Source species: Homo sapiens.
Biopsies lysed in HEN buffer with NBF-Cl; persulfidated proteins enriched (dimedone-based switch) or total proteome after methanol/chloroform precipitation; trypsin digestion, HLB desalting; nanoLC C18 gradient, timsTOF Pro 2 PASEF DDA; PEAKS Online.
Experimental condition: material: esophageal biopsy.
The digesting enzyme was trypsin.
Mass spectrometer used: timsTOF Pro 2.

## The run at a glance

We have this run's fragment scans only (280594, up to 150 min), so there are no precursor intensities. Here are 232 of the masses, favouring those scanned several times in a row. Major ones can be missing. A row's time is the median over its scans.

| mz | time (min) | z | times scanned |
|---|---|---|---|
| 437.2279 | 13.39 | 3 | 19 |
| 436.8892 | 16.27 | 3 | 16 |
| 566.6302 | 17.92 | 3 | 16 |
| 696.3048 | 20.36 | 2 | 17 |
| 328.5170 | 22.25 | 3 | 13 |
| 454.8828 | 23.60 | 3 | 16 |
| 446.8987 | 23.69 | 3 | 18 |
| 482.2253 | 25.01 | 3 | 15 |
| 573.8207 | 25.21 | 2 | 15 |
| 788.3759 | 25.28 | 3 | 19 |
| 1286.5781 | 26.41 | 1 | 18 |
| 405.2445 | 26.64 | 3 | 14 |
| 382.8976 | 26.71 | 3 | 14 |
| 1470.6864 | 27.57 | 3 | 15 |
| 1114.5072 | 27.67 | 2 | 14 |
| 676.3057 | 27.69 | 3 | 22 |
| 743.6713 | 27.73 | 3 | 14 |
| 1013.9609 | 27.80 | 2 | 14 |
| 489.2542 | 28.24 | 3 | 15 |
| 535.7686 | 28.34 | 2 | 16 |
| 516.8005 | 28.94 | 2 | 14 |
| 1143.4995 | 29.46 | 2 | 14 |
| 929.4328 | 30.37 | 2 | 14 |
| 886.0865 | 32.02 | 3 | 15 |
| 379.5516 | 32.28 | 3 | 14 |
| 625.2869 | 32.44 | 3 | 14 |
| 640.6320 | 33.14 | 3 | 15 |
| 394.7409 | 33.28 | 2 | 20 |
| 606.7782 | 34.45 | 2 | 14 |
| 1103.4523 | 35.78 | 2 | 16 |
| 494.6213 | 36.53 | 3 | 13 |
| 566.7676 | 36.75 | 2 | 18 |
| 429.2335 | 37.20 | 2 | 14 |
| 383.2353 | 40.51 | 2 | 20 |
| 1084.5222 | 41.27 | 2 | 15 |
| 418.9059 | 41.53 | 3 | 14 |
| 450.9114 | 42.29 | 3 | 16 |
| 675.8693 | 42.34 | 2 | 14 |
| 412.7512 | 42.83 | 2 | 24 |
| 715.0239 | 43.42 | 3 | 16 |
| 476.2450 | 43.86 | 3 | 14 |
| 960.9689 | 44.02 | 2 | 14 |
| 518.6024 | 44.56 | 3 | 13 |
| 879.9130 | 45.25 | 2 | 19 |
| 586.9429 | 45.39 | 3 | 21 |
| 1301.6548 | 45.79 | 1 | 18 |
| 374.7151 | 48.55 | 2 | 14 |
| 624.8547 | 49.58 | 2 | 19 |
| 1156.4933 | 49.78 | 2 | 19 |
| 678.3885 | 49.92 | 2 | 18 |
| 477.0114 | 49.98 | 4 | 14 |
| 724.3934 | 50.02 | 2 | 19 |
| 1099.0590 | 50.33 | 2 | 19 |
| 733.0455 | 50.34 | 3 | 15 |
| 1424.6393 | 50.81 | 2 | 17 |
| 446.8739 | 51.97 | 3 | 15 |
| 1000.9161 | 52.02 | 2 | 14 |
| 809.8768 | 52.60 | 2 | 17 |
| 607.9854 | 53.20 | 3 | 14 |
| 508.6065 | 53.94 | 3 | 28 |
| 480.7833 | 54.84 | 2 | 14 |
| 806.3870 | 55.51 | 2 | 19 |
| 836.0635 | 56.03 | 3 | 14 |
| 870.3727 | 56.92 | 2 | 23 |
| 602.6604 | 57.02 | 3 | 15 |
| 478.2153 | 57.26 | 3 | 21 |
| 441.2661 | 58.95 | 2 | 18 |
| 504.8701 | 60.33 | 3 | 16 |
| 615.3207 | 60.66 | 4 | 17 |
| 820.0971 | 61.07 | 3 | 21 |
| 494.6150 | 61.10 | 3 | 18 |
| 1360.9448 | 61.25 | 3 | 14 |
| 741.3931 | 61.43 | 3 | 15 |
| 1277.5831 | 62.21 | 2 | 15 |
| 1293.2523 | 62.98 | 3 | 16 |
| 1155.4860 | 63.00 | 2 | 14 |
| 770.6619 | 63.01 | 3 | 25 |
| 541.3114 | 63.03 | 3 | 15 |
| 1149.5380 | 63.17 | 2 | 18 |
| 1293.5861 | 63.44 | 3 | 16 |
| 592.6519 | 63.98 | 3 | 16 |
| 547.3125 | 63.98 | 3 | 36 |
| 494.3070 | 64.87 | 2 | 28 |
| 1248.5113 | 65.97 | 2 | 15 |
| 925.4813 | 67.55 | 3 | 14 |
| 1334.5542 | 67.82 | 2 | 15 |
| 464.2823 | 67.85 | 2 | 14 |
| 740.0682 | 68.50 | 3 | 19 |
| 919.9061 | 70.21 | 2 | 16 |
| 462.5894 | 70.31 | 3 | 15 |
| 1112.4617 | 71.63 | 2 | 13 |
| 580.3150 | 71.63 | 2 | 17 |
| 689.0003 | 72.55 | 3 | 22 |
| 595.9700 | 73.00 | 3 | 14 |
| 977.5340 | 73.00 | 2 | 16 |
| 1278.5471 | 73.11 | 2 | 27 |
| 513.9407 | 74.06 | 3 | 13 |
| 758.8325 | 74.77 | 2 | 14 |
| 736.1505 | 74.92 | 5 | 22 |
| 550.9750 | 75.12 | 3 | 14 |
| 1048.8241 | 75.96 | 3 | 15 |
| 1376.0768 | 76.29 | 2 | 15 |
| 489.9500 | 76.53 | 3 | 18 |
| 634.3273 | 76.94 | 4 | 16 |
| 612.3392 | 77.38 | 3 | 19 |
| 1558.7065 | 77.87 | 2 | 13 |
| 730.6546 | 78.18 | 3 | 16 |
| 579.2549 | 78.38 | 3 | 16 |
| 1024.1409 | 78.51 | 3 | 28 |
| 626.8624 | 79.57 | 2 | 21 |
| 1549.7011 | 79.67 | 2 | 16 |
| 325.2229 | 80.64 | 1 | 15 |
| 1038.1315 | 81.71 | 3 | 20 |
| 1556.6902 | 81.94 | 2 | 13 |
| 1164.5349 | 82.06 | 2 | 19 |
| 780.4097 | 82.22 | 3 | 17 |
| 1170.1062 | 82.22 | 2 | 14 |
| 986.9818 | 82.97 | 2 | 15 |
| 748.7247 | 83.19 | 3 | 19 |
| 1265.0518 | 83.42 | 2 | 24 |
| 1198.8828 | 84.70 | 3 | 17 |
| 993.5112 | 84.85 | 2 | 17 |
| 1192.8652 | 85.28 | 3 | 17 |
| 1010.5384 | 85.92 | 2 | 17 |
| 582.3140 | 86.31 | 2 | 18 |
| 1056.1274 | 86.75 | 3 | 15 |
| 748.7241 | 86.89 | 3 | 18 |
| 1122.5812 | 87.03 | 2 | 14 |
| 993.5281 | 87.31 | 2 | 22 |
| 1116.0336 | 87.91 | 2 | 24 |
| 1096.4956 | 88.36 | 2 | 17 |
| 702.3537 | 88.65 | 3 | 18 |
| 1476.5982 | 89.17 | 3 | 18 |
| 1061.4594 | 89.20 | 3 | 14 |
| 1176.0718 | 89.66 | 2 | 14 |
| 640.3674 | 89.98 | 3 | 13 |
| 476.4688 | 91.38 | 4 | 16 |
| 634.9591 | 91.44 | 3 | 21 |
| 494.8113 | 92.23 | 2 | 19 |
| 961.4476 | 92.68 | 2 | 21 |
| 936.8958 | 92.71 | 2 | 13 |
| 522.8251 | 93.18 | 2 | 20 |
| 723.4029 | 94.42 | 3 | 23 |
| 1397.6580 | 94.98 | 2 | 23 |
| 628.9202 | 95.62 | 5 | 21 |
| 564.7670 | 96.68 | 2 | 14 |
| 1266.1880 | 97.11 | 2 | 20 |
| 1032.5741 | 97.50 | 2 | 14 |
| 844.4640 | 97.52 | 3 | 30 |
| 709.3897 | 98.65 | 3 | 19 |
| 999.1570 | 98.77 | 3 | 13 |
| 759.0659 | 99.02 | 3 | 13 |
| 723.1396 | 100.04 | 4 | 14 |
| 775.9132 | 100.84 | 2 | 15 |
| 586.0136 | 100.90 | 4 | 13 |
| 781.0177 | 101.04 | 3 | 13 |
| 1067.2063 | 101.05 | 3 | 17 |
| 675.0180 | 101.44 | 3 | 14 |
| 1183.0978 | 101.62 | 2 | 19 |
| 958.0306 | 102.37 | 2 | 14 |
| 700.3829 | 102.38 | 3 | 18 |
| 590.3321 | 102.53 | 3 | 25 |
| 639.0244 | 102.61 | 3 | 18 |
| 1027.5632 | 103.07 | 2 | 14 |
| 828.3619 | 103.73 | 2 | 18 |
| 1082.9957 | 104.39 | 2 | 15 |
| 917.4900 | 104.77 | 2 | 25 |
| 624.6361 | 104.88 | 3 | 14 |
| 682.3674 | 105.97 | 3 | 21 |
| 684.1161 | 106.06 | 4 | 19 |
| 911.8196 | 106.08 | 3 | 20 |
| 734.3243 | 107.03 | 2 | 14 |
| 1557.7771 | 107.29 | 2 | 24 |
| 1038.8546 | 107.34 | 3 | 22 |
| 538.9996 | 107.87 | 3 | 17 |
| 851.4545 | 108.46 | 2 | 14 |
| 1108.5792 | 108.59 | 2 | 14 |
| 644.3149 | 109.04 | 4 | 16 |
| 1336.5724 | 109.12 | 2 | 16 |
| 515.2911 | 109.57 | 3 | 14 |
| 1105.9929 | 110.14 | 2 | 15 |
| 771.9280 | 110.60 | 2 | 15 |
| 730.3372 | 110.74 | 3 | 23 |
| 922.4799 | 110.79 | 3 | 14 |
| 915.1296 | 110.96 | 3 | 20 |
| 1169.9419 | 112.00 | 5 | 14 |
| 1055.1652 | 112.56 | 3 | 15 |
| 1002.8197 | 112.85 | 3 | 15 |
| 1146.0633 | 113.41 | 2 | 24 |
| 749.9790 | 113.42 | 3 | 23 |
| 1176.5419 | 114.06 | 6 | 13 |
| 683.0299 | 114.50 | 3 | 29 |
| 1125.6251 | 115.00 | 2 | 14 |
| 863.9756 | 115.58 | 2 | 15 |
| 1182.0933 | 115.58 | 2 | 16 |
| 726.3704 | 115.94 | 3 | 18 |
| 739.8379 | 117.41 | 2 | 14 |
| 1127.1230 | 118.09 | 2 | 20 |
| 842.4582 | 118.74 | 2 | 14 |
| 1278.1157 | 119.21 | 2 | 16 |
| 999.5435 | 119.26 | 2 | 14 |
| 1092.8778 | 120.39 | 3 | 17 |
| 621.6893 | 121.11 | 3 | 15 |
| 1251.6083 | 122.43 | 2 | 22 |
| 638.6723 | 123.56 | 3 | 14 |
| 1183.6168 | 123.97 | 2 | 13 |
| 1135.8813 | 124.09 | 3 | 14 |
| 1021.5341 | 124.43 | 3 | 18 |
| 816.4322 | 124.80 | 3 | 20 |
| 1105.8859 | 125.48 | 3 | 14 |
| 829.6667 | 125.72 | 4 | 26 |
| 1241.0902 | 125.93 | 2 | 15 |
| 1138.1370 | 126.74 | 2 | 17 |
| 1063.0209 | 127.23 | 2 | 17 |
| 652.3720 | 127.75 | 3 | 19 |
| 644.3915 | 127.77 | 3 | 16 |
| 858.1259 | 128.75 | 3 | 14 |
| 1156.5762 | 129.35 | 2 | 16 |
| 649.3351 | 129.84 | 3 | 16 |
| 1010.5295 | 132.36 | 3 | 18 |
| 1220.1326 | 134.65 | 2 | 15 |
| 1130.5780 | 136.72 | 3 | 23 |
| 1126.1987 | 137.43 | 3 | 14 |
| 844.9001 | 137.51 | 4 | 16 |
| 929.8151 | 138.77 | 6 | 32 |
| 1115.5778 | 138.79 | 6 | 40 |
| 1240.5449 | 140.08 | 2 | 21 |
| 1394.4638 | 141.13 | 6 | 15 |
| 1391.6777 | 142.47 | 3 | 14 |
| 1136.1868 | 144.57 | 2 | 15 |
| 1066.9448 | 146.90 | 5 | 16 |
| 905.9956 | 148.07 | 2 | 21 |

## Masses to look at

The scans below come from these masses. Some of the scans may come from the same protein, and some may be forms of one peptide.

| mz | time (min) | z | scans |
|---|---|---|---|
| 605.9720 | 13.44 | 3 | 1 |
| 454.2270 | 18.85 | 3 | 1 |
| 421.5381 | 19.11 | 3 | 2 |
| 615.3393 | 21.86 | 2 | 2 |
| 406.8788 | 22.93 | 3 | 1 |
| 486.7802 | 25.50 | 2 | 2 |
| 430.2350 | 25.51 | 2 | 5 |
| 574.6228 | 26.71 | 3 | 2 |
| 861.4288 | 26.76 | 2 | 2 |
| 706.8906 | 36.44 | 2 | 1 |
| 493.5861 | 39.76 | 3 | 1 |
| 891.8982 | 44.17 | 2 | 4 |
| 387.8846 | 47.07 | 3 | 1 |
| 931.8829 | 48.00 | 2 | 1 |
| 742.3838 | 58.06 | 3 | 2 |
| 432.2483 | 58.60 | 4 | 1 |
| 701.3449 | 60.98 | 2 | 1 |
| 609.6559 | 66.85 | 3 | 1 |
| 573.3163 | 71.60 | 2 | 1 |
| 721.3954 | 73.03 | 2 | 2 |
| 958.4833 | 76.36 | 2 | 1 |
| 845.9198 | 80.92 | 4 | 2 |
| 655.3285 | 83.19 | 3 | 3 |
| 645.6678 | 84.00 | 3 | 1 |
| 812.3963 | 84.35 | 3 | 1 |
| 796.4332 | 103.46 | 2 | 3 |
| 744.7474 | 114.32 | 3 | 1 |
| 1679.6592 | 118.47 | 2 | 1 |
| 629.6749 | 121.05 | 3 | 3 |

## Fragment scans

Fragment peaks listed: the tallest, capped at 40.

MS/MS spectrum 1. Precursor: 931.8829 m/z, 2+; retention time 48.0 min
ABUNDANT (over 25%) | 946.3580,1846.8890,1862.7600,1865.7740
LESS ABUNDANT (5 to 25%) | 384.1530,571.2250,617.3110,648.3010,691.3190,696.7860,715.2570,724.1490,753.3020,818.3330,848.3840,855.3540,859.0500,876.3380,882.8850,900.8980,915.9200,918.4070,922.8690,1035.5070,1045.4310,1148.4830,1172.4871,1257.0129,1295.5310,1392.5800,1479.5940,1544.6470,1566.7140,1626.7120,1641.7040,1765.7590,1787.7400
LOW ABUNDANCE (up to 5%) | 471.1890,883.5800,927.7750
Interpreted peaks: 571.2250 = y(5); 946.3580 = y(10); 1045.4310 = y(11); 1295.5310 = y(13); 1392.5800 = y(14); 696.7860 = y(14)++; 1479.5940 = y(15); 384.1530 = b(3); 471.1890 = b(4); 818.3330 = b(7); 1148.4830 = b(11); 617.3110 = y(7)-H3PO4; 848.3840 = y(10)-H3PO4; 691.3190 = y(15)-H3PO4++; 1787.7400 = y(17)-H2O; 882.8850 = parent-H3PO4++; 922.8690 = parent-H2O++; 1862.7600 = parent
Candidate: GYYSPYSVSGSGSTAGS(+79.97)R
Estimated confidence: 50%
Also possible: GYYSPYSVSGSGST(+79.97)AGSR (confidence 25%); GYYSPYSVSGSGS(+79.97)TAGSR (confidence 10%)
These differ only in where the modification sits.

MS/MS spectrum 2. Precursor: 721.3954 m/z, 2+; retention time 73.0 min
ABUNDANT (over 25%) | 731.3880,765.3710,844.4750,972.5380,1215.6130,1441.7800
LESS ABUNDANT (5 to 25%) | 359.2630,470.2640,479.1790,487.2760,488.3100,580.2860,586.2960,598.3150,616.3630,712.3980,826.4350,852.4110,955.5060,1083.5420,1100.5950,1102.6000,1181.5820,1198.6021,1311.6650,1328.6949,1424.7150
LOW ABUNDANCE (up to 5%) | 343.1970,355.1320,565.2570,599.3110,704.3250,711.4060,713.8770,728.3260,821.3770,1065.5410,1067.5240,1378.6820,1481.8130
Interpreted peaks: 359.2630 = y(3); 488.3100 = y(4); 616.3630 = y(5); 731.3880 = y(6); 844.4750 = y(7); 972.5380 = y(8); 1100.5950 = y(9); 1215.6130 = y(10); 1328.6949 = y(11); 470.2640 = b(4); 598.3150 = b(5); 711.4060 = b(6); 826.4350 = b(7); 1083.5420 = b(9); 955.5060 = y(8)-NH3; 1198.6021 = y(10)-NH3; 599.3110 = y(10)-H2O++; 1311.6650 = y(11)-NH3; 1065.5410 = b(9)-H2O; 712.3980 = parent-H2O++; 1441.7800 = parent
Candidate: LLDQQLDQELVK
Estimated confidence: 99%
Also possible: none in contention

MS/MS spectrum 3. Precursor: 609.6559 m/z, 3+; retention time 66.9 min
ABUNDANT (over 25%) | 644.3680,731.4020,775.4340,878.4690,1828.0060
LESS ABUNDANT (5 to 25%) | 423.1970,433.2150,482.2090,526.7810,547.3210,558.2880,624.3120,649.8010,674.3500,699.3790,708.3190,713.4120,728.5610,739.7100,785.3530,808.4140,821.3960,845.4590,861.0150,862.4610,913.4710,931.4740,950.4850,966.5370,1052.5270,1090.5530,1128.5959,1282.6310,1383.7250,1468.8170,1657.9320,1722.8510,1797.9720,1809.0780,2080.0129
Interpreted peaks: 547.3210 = y(5); 644.3680 = y(6); 731.4020 = y(7); 878.4690 = y(8); 1052.5270 = y(10); 526.7810 = y(10)++; 775.4340 = b(7); 862.4610 = b(8); 931.4740 = b(9)-H2O
Candidate: GLKLTFDSSFSPNTGKK
Estimated confidence: 90%
Also possible: none in contention

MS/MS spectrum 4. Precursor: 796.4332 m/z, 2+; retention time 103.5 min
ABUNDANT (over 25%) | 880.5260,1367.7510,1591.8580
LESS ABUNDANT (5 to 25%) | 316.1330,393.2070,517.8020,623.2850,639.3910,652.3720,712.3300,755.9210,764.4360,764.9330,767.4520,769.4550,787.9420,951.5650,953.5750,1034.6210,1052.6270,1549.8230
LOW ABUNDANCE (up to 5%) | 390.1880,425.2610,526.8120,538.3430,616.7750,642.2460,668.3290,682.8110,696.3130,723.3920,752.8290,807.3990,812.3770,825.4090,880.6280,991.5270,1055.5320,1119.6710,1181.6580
Interpreted peaks: 425.2610 = y(3); 538.3430 = y(4); 639.3910 = y(5); 767.4520 = y(6); 880.5260 = y(7); 951.5650 = y(8); 1052.6270 = y(9); 526.8120 = y(9)++; 1367.7510 = y(12); 393.2070 = b(4); 712.3300 = b(7); 825.4090 = b(8); 1034.6210 = y(9)-H2O; 517.8020 = y(9)-H2O++; 1181.6580 = y(10)-H2O; 623.2850 = b(6)-H2O; 807.3990 = b(8)-H2O; 764.4360 = parent-CH4SO++; 1591.8580 = parent; 316.1330 = int(PAM(+15.99))
Candidate: (-17.03)-QLPAM(+15.99)TALQTLHLR
Estimated confidence: 99%
Also possible: none in contention

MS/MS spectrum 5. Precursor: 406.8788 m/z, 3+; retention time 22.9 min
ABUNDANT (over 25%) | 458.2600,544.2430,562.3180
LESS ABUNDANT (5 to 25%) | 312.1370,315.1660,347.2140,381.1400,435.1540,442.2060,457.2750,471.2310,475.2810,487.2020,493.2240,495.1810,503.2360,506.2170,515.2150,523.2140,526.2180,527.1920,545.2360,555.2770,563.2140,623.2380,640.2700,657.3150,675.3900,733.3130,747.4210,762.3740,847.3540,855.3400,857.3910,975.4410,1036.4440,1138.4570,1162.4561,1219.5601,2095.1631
Interpreted peaks: 475.2810 = y(4); 562.3180 = y(5); 544.2430 = b(6); 657.3150 = b(7); 457.2750 = y(4)-H2O; 458.2600 = y(4)-NH3; 526.2180 = b(6)-H2O; 315.1660 = int(KGE)
Candidate: GKGEGDLSQLSK
Estimated confidence: 90%
Also possible: none in contention

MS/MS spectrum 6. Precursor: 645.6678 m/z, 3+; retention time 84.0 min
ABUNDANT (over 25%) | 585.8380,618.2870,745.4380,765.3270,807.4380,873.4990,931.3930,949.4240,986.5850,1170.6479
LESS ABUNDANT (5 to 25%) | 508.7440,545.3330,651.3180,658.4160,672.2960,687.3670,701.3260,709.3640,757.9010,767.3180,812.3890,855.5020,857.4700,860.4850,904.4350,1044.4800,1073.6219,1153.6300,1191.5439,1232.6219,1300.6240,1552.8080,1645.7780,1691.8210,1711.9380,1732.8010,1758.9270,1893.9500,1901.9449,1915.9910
Interpreted peaks: 545.3330 = y(5); 658.4160 = y(6); 745.4380 = y(7); 873.4990 = y(8); 986.5850 = y(9); 1073.6219 = y(10); 585.8380 = y(11)++; 618.2870 = b(5); 765.3270 = b(6); 949.4240 = b(8); 855.5020 = y(8)-H2O; 1153.6300 = y(11)-NH3; 701.3260 = b(6)-CH4SO; 931.3930 = b(8)-H2O; 1044.4800 = b(9)-H2O
Candidate: M(+15.99)NKEVM(+15.99)PSIQSLDALVK
Estimated confidence: 99%
Also possible: none in contention

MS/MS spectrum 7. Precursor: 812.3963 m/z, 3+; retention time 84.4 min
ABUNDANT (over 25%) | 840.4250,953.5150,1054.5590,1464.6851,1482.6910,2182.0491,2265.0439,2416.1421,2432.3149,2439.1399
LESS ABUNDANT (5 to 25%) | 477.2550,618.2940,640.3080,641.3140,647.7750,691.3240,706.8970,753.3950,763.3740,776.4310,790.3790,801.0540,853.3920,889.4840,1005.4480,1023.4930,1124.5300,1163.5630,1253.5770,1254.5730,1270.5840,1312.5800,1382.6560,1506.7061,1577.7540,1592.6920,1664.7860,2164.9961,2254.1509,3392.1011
Interpreted peaks: 640.3080 = y(5); 753.3950 = y(6); 840.4250 = y(7); 953.5150 = y(8); 477.2550 = y(8)++; 1054.5590 = y(9); 2265.0439 = y(19); 763.3740 = b(7); 1023.4930 = b(9); 1124.5300 = b(10); 1253.5770 = b(11); 691.3240 = b(12)++; 1482.6910 = b(13); 776.4310 = y(7)-CH4SO; 618.2940 = b(11)-H2O++; 1464.6851 = b(13)-H2O; 1577.7540 = b(14)-H2O; 1664.7860 = b(15)-H2O; 1254.5730 = b(11) 13C
Candidate: AVTGYRDPYTEQTISLFQAM(+15.99)K
Estimated confidence: 99%
Also possible: none in contention

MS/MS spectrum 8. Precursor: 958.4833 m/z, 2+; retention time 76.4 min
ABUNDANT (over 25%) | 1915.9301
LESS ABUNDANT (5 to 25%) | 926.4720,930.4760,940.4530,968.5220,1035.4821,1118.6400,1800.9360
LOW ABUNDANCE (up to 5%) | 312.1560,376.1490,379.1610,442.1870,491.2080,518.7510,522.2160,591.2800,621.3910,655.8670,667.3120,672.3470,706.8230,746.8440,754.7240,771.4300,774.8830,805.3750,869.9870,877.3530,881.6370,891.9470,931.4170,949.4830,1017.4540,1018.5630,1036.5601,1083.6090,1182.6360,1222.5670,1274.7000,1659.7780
Interpreted peaks: 968.5220 = y(8); 1182.6360 = y(10); 655.8670 = y(11)++; 1800.9360 = y(15); 376.1490 = b(3); 1035.4821 = b(9); 891.9470 = y(15)-H2O++; 931.4170 = b(8)-NH3; 1017.4540 = b(9)-H2O; 949.4830 = parent-H2O++
Candidate: DPYTEQTISLFQAM(+15.99)KK
Estimated confidence: 90%
Also possible: none in contention

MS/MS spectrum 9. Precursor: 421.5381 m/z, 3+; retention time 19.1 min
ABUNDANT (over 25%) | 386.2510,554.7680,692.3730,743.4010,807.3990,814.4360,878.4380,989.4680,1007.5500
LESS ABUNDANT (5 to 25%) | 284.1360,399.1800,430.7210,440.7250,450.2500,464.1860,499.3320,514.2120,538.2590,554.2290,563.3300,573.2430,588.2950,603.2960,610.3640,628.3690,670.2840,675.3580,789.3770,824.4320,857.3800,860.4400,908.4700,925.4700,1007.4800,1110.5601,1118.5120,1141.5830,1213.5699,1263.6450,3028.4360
Interpreted peaks: 450.2500 = y(3); 563.3300 = y(4); 692.3730 = y(5); 807.3990 = y(6); 878.4380 = y(7); 1007.4800 = y(8); 554.7680 = y(9)++; 603.2960 = y(10)++; 386.2510 = y(3)-CH4SO; 499.3320 = y(4)-CH4SO; 743.4010 = y(6)-CH4SO; 814.4360 = y(7)-CH4SO; 430.7210 = y(7)-H2O++; 989.4680 = y(8)-H2O; 1141.5830 = y(10)-CH4SO; 514.2120 = int(PTEAD)
Candidate: GPTEADELM(+15.99)KR
Estimated confidence: 99%
Also possible: none in contention

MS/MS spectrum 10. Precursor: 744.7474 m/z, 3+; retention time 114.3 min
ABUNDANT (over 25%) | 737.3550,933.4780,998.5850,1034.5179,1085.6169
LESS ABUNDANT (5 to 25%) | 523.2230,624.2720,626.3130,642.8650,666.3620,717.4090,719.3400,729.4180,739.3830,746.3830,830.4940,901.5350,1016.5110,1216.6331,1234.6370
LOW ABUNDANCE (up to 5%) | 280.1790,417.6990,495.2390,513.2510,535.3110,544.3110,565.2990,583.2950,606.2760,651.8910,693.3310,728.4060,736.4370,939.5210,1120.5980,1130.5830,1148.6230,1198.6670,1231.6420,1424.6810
Interpreted peaks: 717.4090 = y(6); 830.4940 = y(7); 901.5350 = y(8); 998.5850 = y(9); 1085.6169 = y(10); 523.2230 = b(4); 624.2720 = b(5); 737.3550 = b(6); 933.4780 = b(8); 1034.5179 = b(9); 1234.6370 = b(11); 719.3400 = b(6)-H2O; 1016.5110 = b(9)-H2O; 1130.5830 = b(10)-NH3; 565.2990 = b(10)-H2O++; 1216.6331 = b(11)-H2O; 626.3130 = int(PALSQE)
Candidate: (+42.01)-SQQHTLPVTLSPALSQELLK
Estimated confidence: 99%
Also possible: none in contention

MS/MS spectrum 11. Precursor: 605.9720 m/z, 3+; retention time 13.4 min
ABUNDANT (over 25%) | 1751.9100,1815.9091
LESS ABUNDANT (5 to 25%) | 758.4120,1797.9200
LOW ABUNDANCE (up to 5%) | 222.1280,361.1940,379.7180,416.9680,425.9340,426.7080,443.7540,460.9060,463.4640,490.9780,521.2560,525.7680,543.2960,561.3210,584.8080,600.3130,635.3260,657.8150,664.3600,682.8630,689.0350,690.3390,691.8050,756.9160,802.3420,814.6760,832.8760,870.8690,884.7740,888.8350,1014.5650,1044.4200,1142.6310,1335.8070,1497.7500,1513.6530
Interpreted peaks: 758.4120 = y(7); 379.7180 = y(7)++; 443.7540 = y(8)++; 1014.5650 = y(9); 1142.6310 = y(10); 756.9160 = y(13)++; 802.3420 = b(6); 543.2960 = y(5)-NH3; 1815.9091 = parent
Candidate: (+42.01)-M(+15.99)NNQKQQKPTLSGQR
Estimated confidence: 90%
Also possible: none in contention

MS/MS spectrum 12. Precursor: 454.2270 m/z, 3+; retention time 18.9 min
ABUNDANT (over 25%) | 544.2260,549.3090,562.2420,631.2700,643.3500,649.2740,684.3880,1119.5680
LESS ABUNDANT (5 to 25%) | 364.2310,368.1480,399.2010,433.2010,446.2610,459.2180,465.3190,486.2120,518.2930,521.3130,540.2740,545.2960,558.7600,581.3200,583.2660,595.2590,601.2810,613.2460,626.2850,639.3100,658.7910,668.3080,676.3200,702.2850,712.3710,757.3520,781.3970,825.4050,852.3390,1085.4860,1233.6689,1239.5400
Interpreted peaks: 433.2010 = y(3); 562.2420 = y(4); 649.2740 = y(5); 364.2310 = b(3); 549.3090 = b(6); 712.3710 = b(7); 544.2260 = y(4)-H2O; 781.3970 = b(8)-H2O; 521.3130 = a(6)
Candidate: IIHGAGYSEEER
Estimated confidence: 90%
Also possible: none in contention

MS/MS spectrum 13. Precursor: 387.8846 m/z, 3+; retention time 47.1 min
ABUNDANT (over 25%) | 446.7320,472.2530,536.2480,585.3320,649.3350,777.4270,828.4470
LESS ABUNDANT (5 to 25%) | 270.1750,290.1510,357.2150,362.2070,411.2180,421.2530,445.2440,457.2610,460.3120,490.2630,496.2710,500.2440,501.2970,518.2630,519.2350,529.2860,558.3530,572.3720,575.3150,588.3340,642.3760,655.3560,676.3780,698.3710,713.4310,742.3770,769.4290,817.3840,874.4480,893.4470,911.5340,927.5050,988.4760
Interpreted peaks: 290.1510 = y(2); 536.2480 = y(4); 649.3350 = y(5); 777.4270 = y(6); 446.7320 = y(7)++; 496.2710 = y(8)++; 472.2530 = y(4)-CH4SO; 585.3320 = y(5)-CH4SO; 713.4310 = y(6)-CH4SO; 874.4480 = y(7)-H2O; 357.2150 = int(DKI)
Candidate: GLVDKIM(+15.99)VDR
Estimated confidence: 90%
Also possible: none in contention

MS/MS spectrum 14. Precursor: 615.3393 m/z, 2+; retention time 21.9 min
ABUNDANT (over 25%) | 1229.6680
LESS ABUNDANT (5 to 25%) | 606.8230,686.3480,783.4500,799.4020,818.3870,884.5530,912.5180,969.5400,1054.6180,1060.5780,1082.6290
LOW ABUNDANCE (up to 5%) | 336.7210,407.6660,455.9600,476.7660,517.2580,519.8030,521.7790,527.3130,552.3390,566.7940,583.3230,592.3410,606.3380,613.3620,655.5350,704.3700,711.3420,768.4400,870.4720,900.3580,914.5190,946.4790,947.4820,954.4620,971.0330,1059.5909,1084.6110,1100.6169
Interpreted peaks: 818.3870 = y(7); 946.4790 = y(8); 527.3130 = b(5); 912.5180 = b(8); 969.5400 = b(9); 1082.6290 = b(10); 686.3480 = y(6)-NH3; 521.7790 = y(9)-NH3++; 476.7660 = b(9)-NH3++; 606.3380 = parent-H2O++; 606.8230 = parent-NH3++; 1229.6680 = parent; 947.4820 = y(8) 13C
Candidate: VAIKDKQEGIE
Estimated confidence: 99%
Also possible: none in contention

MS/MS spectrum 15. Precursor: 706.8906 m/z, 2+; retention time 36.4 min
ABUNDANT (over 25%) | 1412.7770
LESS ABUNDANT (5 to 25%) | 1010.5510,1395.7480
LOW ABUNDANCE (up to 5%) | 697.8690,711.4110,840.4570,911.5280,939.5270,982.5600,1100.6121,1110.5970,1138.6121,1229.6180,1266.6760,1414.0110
Interpreted peaks: 711.4110 = b(6); 840.4570 = b(7); 939.5270 = b(8); 1010.5510 = b(9); 1138.6121 = b(10); 1266.6760 = b(11); 911.5280 = a(8); 982.5600 = a(9); 1412.7770 = parent
Candidate: LRLQAEEVAQQK
Estimated confidence: 99%
Also possible: none in contention

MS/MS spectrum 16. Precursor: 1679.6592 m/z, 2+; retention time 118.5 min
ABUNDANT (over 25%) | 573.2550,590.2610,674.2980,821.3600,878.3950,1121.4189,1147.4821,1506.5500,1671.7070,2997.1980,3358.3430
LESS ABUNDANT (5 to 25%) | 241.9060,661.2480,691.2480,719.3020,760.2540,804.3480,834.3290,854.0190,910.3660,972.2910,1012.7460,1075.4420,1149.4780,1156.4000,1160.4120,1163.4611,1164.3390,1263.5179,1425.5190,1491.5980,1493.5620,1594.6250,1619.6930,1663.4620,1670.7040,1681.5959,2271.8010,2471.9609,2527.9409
Interpreted peaks: 590.2610 = y(5); 719.3020 = y(6); 834.3290 = y(7); 1121.4189 = y(10); 573.2550 = b(5); 674.2980 = b(6); 821.3600 = b(7); 878.3950 = b(8); 1147.4821 = b(11); 1619.6930 = b(15); 2997.1980 = b(27); 804.3480 = b(7)-NH3; 3358.3430 = parent
Candidate: INETDTFGPGDDDEIQFDDIGDDDEDIDDI
Estimated confidence: 90%
Also possible: none in contention

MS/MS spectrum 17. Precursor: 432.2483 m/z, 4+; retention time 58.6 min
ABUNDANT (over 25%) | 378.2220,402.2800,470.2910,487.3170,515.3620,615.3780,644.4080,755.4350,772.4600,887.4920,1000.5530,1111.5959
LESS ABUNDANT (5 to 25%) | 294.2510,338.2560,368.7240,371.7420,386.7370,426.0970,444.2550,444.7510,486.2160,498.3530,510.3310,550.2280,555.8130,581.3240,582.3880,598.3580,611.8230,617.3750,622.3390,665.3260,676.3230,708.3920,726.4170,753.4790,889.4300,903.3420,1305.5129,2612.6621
Interpreted peaks: 402.2800 = y(3); 515.3620 = y(4); 644.4080 = y(5); 772.4600 = y(6); 386.7370 = y(6)++; 887.4920 = y(7); 444.2550 = y(7)++; 470.2910 = b(4); 598.3580 = b(5); 726.4170 = b(6); 755.4350 = y(6)-NH3; 378.2220 = y(6)-NH3++; 1111.5959 = y(9)-NH3; 555.8130 = y(9)-H2O++; 581.3240 = b(5)-NH3; 708.3920 = b(6)-H2O; 486.2160 = int(LDQE)
Candidate: KLLDQQLDQELVKR
Estimated confidence: 99%
Also possible: none in contention

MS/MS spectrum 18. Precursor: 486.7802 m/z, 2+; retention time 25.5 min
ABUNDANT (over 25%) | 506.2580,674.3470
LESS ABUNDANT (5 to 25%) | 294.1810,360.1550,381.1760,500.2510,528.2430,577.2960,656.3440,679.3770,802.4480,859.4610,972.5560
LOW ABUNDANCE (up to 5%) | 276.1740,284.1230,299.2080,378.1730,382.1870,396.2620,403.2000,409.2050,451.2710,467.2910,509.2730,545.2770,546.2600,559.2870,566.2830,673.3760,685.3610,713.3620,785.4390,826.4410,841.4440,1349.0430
Interpreted peaks: 294.1810 = y(2); 409.2050 = y(3); 506.2580 = y(4); 577.2960 = y(5); 674.3470 = y(6); 802.4480 = y(7); 859.4610 = y(8); 299.2080 = b(3); 396.2620 = b(4); 467.2910 = b(5); 679.3770 = b(7); 826.4410 = b(8); 559.2870 = y(5)-H2O; 656.3440 = y(6)-H2O; 841.4440 = y(8)-H2O; 284.1230 = int(APD); 360.1550 = int(PDF); 381.1760 = int(PAPD); 528.2430 = int(PAPDF)
Candidate: IGKPAPDFK
Estimated confidence: 99%
Also possible: none in contention

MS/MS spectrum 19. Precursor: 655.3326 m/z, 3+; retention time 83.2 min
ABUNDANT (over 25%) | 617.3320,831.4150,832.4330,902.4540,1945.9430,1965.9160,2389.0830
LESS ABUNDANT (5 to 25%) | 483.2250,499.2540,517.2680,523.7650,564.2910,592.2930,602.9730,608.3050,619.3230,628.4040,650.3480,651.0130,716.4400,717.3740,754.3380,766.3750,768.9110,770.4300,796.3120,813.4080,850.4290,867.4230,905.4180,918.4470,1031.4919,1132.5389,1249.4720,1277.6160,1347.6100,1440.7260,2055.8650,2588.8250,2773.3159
Interpreted peaks: 831.4150 = y(7); 902.4540 = y(8); 1031.4919 = y(9); 1132.5389 = y(10); 832.4330 = b(7); 813.4080 = y(7)-H2O
Candidate: M(+15.99)KLQPFATEADVEEALR
Estimated confidence: 90%
Also possible: none in contention

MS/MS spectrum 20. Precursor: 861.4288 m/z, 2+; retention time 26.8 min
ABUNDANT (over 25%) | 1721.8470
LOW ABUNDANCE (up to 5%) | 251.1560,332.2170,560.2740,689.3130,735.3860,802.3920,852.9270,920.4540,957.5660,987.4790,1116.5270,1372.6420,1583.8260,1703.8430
Interpreted peaks: 560.2740 = y(4); 689.3130 = y(5); 802.3920 = y(6); 987.4790 = y(8); 1116.5270 = y(9); 1372.6420 = y(11); 735.3860 = b(6); 920.4540 = b(8); 852.9270 = parent-NH3++; 1721.8470 = parent
Candidate: HLVQQEGQLEQQER
Estimated confidence: 90%
Also possible: none in contention

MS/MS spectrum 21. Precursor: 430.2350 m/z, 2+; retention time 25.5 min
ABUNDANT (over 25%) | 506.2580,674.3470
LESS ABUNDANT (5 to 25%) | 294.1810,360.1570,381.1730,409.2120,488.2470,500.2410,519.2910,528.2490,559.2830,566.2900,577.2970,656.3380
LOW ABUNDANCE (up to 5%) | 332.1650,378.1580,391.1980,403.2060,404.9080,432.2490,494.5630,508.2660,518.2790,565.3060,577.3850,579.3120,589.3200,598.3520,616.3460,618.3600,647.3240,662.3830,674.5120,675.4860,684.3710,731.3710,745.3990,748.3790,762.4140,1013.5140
Against scan 18, the neutral mass is about 113.09 Da lighter. Recurring here: that scan's y(2), y(3), y(4), y(5) and y(6). Shifted by that mass: scan 18's b(7) to 566.2900 (b(6) here).
Interpreted peaks: 294.1810 = y(2); 409.2120 = y(3); 506.2580 = y(4); 577.2970 = y(5); 674.3470 = y(6); 566.2900 = b(6); 391.1980 = y(3)-H2O; 488.2470 = y(4)-H2O; 559.2830 = y(5)-H2O; 656.3380 = y(6)-H2O; 360.1570 = int(PDF); 381.1730 = int(PAPD)
Candidate: GKPAPDFK
Estimated confidence: 99%
Also possible: none in contention

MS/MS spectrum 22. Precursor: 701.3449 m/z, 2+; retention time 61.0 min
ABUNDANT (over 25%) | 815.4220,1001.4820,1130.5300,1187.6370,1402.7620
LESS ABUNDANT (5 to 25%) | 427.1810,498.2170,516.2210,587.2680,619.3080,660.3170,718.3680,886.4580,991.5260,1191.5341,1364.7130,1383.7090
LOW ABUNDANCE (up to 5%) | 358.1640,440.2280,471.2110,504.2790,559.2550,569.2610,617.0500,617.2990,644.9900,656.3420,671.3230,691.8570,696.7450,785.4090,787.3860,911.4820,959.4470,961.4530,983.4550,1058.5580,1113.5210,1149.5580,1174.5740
Interpreted peaks: 504.2790 = y(4); 619.3080 = y(5); 718.3680 = y(6); 815.4220 = y(7); 886.4580 = y(8); 1001.4820 = y(9); 1130.5300 = y(10); 516.2210 = b(5); 587.2680 = b(6); 1113.5210 = y(10)-NH3; 498.2170 = b(5)-H2O; 569.2610 = b(6)-H2O; 427.1810 = int(PVDD)
Candidate: ASLEDAPVDDLTR
Estimated confidence: 99%
Also possible: none in contention

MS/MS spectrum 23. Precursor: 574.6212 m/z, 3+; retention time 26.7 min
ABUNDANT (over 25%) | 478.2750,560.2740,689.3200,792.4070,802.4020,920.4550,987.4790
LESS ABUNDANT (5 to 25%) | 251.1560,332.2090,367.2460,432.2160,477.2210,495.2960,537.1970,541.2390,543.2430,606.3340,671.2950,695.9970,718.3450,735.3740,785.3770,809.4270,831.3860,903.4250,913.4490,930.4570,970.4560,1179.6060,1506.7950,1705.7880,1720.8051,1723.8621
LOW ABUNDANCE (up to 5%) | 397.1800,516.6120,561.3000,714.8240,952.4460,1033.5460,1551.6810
Same neutral mass as scan 20, in a different charge state and at about the same time. Shared peaks include scan 20's b(6), b(8), y(4), y(5), y(6) and y(8).
Interpreted peaks: 432.2160 = y(3); 560.2740 = y(4); 689.3200 = y(5); 802.4020 = y(6); 930.4570 = y(7); 987.4790 = y(8); 478.2750 = b(4); 606.3340 = b(5); 735.3740 = b(6); 792.4070 = b(7); 920.4550 = b(8); 1033.5460 = b(9); 543.2430 = y(4)-NH3; 785.3770 = y(6)-NH3; 970.4560 = y(8)-NH3; 332.2090 = b(3)-H2O; 718.3450 = b(6)-NH3; 903.4250 = b(8)-NH3
Candidate: HLVQQEGQLEQQER
Estimated confidence: 99%
Also possible: none in contention

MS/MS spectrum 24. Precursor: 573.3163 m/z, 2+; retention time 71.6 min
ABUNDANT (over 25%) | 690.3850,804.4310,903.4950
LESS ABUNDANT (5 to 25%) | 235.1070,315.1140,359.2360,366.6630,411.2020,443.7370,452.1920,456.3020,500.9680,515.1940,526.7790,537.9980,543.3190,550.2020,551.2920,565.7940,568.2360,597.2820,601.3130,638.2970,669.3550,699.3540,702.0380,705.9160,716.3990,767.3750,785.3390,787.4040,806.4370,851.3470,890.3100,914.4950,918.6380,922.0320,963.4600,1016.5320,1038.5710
Interpreted peaks: 359.2360 = y(3); 543.3190 = y(5); 690.3850 = y(6); 804.4310 = y(7); 903.4950 = y(8); 443.7370 = y(8)-NH3++; 235.1070 = int(FS)
Candidate: EIVNFSPIAR
Estimated confidence: 99%
Also possible: none in contention

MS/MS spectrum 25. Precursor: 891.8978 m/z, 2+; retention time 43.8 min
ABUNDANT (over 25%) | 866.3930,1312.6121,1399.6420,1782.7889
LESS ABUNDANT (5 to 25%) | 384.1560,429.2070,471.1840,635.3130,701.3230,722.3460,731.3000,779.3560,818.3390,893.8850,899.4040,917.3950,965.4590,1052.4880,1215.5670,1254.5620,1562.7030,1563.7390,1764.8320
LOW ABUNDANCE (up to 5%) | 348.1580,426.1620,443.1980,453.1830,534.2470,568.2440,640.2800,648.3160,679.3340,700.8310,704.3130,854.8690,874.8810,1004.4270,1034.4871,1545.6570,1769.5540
Interpreted peaks: 635.3130 = y(7); 722.3460 = y(8); 779.3560 = y(9); 866.3930 = y(10); 965.4590 = y(11); 1052.4880 = y(12); 1215.5670 = y(13); 1312.6121 = y(14); 1399.6420 = y(15); 1562.7030 = y(16); 384.1560 = b(3); 471.1840 = b(4); 568.2440 = b(5); 731.3000 = b(6); 818.3390 = b(7); 917.3950 = b(8); 1004.4270 = b(9); 1034.4871 = y(12)-H2O; 1545.6570 = y(16)-NH3; 854.8690 = y(17)-NH3++; 453.1830 = b(4)-H2O; 899.4040 = b(8)-H2O; 1782.7889 = parent
Candidate: GYYSPYSVSGSGSTAGSR
Estimated confidence: 99%
Also possible: none in contention

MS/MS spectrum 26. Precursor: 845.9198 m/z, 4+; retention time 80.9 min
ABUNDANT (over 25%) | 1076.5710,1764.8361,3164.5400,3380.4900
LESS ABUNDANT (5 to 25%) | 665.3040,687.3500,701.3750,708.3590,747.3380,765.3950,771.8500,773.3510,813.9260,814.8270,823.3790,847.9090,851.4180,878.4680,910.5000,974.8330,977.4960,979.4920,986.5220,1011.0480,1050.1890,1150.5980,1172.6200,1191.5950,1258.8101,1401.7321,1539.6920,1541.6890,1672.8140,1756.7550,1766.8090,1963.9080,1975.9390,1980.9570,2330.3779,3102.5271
Interpreted peaks: 708.3590 = y(5); 1076.5710 = y(9); 1191.5950 = y(10); 1401.7321 = y(12); 701.3750 = y(12)++; 765.3950 = y(13)++; 813.9260 = y(14)++; 1539.6920 = b(28)++
Candidate: SQPM(+15.99)MPVSRPM(+31.99)GPVPNPQPIDPASLEEFKR
Estimated confidence: 10%
Also possible: SQPMM(+15.99)PVSRPM(+31.99)GPVPNPQPIDPASLEEFKR (confidence 10%); SQPM(+15.99)M(+31.99)PVSRPMGPVPNPQPIDPASLEEFKR (confidence 10%)
These differ only in where the modification sits.

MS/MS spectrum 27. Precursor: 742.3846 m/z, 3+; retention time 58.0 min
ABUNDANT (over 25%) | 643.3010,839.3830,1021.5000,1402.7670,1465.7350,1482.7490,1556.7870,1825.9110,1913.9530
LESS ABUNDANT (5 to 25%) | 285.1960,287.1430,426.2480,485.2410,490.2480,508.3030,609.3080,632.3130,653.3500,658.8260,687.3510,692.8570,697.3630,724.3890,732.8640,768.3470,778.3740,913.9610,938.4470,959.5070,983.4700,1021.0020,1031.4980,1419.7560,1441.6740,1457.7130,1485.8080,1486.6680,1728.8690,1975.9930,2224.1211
Interpreted peaks: 490.2480 = y(4); 1031.4980 = y(10); 1457.7130 = y(16); 1556.7870 = y(17); 1728.8690 = y(19); 1825.9110 = y(20); 1021.0020 = y(23)++; 426.2480 = y(4)-CH4SO; 1021.5000 = y(23)++ 13C
Candidate: LAGASPATVAAAAAAGSGPKDPM(+15.99)AR
Estimated confidence: 90%
Also possible: none in contention

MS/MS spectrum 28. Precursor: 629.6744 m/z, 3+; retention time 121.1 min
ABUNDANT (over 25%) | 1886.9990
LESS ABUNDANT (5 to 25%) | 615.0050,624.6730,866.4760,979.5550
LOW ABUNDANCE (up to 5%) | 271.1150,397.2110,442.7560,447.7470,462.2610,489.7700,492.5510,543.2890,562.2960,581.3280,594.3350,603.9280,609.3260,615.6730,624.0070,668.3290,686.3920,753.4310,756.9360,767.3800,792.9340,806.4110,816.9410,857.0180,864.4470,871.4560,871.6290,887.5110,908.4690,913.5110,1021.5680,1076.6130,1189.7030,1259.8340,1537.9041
Interpreted peaks: 908.4690 = y(8); 1021.5680 = y(9); 866.4760 = b(9); 979.5550 = b(10); 1076.6130 = b(11); 1189.7030 = b(12); 397.2110 = y(7)-H2O++; 871.4560 = y(17)-NH3++; 624.0070 = parent-NH3+++
Candidate: KEGGLGPLNIPLLADVTR, carrying an aluminium ion in place of three protons (+23.958 Da) at an undetermined site
Estimated confidence: 40%
Also possible: none in contention

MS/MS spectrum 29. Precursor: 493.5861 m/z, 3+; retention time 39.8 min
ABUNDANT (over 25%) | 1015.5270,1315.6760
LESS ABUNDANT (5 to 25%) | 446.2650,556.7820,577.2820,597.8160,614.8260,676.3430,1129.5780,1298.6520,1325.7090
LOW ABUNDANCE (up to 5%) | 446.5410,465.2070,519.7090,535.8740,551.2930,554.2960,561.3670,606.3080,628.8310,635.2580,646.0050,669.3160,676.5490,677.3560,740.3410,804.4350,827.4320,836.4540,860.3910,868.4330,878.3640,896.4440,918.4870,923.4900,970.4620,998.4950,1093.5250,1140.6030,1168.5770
Interpreted peaks: 577.2820 = y(5); 676.3430 = y(6); 804.4350 = y(7); 918.4870 = y(8); 1015.5270 = y(9); 1129.5780 = y(10); 614.8260 = y(11)++; 1315.6760 = y(12); 998.4950 = y(9)-NH3; 556.7820 = y(10)-NH3++; 606.3080 = y(11)-NH3++; 1298.6520 = y(12)-NH3; 669.3160 = int(PNKVDD)
Candidate: YSVNPNKVDDLSK
Estimated confidence: 99%
Also possible: none in contention

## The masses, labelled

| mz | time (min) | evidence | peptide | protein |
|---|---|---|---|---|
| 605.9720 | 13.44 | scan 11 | (+42.01)-M(+15.99)NNQKQQKPTLSGQR | BZW1 |
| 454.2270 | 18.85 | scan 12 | IIHGAGYSEEER | GNA15 |
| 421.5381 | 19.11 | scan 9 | GPTEADELM(+15.99)KR | G6PD |
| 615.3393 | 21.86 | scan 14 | VAIKDKQEGIE | POLR2J |
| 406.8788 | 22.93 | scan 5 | GKGEGDLSQLSK | CWC15 |
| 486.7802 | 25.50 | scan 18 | IGKPAPDFK | PRDX2 |
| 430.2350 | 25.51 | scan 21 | GKPAPDFK | PRDX2 |
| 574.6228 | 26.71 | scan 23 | HLVQQEGQLEQQER | IVL |
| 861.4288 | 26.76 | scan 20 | HLVQQEGQLEQQER | IVL |
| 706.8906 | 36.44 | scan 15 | LRLQAEEVAQQK | PLEC |
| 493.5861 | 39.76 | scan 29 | YSVNPNKVDDLSK | GKN1 |
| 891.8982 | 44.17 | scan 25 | GYYSPYSVSGSGSTAGSR | PLEC |
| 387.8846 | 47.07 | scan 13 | GLVDKIM(+15.99)VDR | PLEC |
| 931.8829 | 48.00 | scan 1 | GYYSPYSVSGSGSTAGS(+79.97)R (site uncertain) | PLEC |
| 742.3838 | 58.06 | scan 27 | LAGASPATVAAAAAAGSGPKDPM(+15.99)AR | FLII |
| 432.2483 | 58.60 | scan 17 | KLLDQQLDQELVKR | IVL |
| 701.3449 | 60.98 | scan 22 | ASLEDAPVDDLTR | ZC3HAV1 |
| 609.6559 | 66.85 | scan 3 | GLKLTFDSSFSPNTGKK | VDAC1 |
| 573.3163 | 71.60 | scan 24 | EIVNFSPIAR | MAPK13 |
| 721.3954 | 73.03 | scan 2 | LLDQQLDQELVK | IVL |
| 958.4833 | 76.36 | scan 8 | DPYTEQTISLFQAM(+15.99)KK | PLEC |
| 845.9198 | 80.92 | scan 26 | SQPM(+15.99)MPVSRPM(+31.99)GPVPNPQPIDPASLEEFKR (only a guess) | PLVAP, if the peptide is right |
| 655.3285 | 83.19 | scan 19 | M(+15.99)KLQPFATEADVEEALR | MCM5 |
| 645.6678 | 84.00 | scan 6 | M(+15.99)NKEVM(+15.99)PSIQSLDALVK | GKN1 |
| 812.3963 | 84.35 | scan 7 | AVTGYRDPYTEQTISLFQAM(+15.99)K | PLEC |
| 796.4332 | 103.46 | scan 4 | (-17.03)-QLPAM(+15.99)TALQTLHLR | FLII |
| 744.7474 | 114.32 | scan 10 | (+42.01)-SQQHTLPVTLSPALSQELLK | IVL |
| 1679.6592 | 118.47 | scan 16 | INETDTFGPGDDDEIQFDDIGDDDEDIDDI | EIF1AY (or a close relative) |
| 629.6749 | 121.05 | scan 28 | KEGGLGPLNIPLLADVTR with an aluminium ion in place of three protons (+23.958 Da) (unlocalised) (only a guess) | PRDX2, if the peptide is right |

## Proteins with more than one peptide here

- Scans 1, 7, 8, 13, 15 and 25: 5 peptides of Plectin (PLEC, Q15149). These scans cover residues 1781-1792, 3904-3925, 4476-4485 and 4610-4627 of its 4684 residues.
- Scans 2, 10, 17, 20 and 23: 4 peptides of Involucrin (IVL, P07476). These scans cover residues 2-21, 128-141 and 405-418 of its 585 residues.
- Scans 4 and 27: 2 peptides of Protein flightless-1 homolog (FLII, Q13045). These scans cover residues 193-206 and 402-426 of its 1269 residues.
- Scans 6 and 29: 2 peptides of Gastrokine-1 (GKN1, Q9NS71). These scans cover residues 86-102 and 121-133 of its 185 residues.
- Scans 18 and 21: 2 peptides of Peroxiredoxin-2 (PRDX2, P32119). These scans cover residues 8-16 of its 198 residues. Scan 28 may belong here too.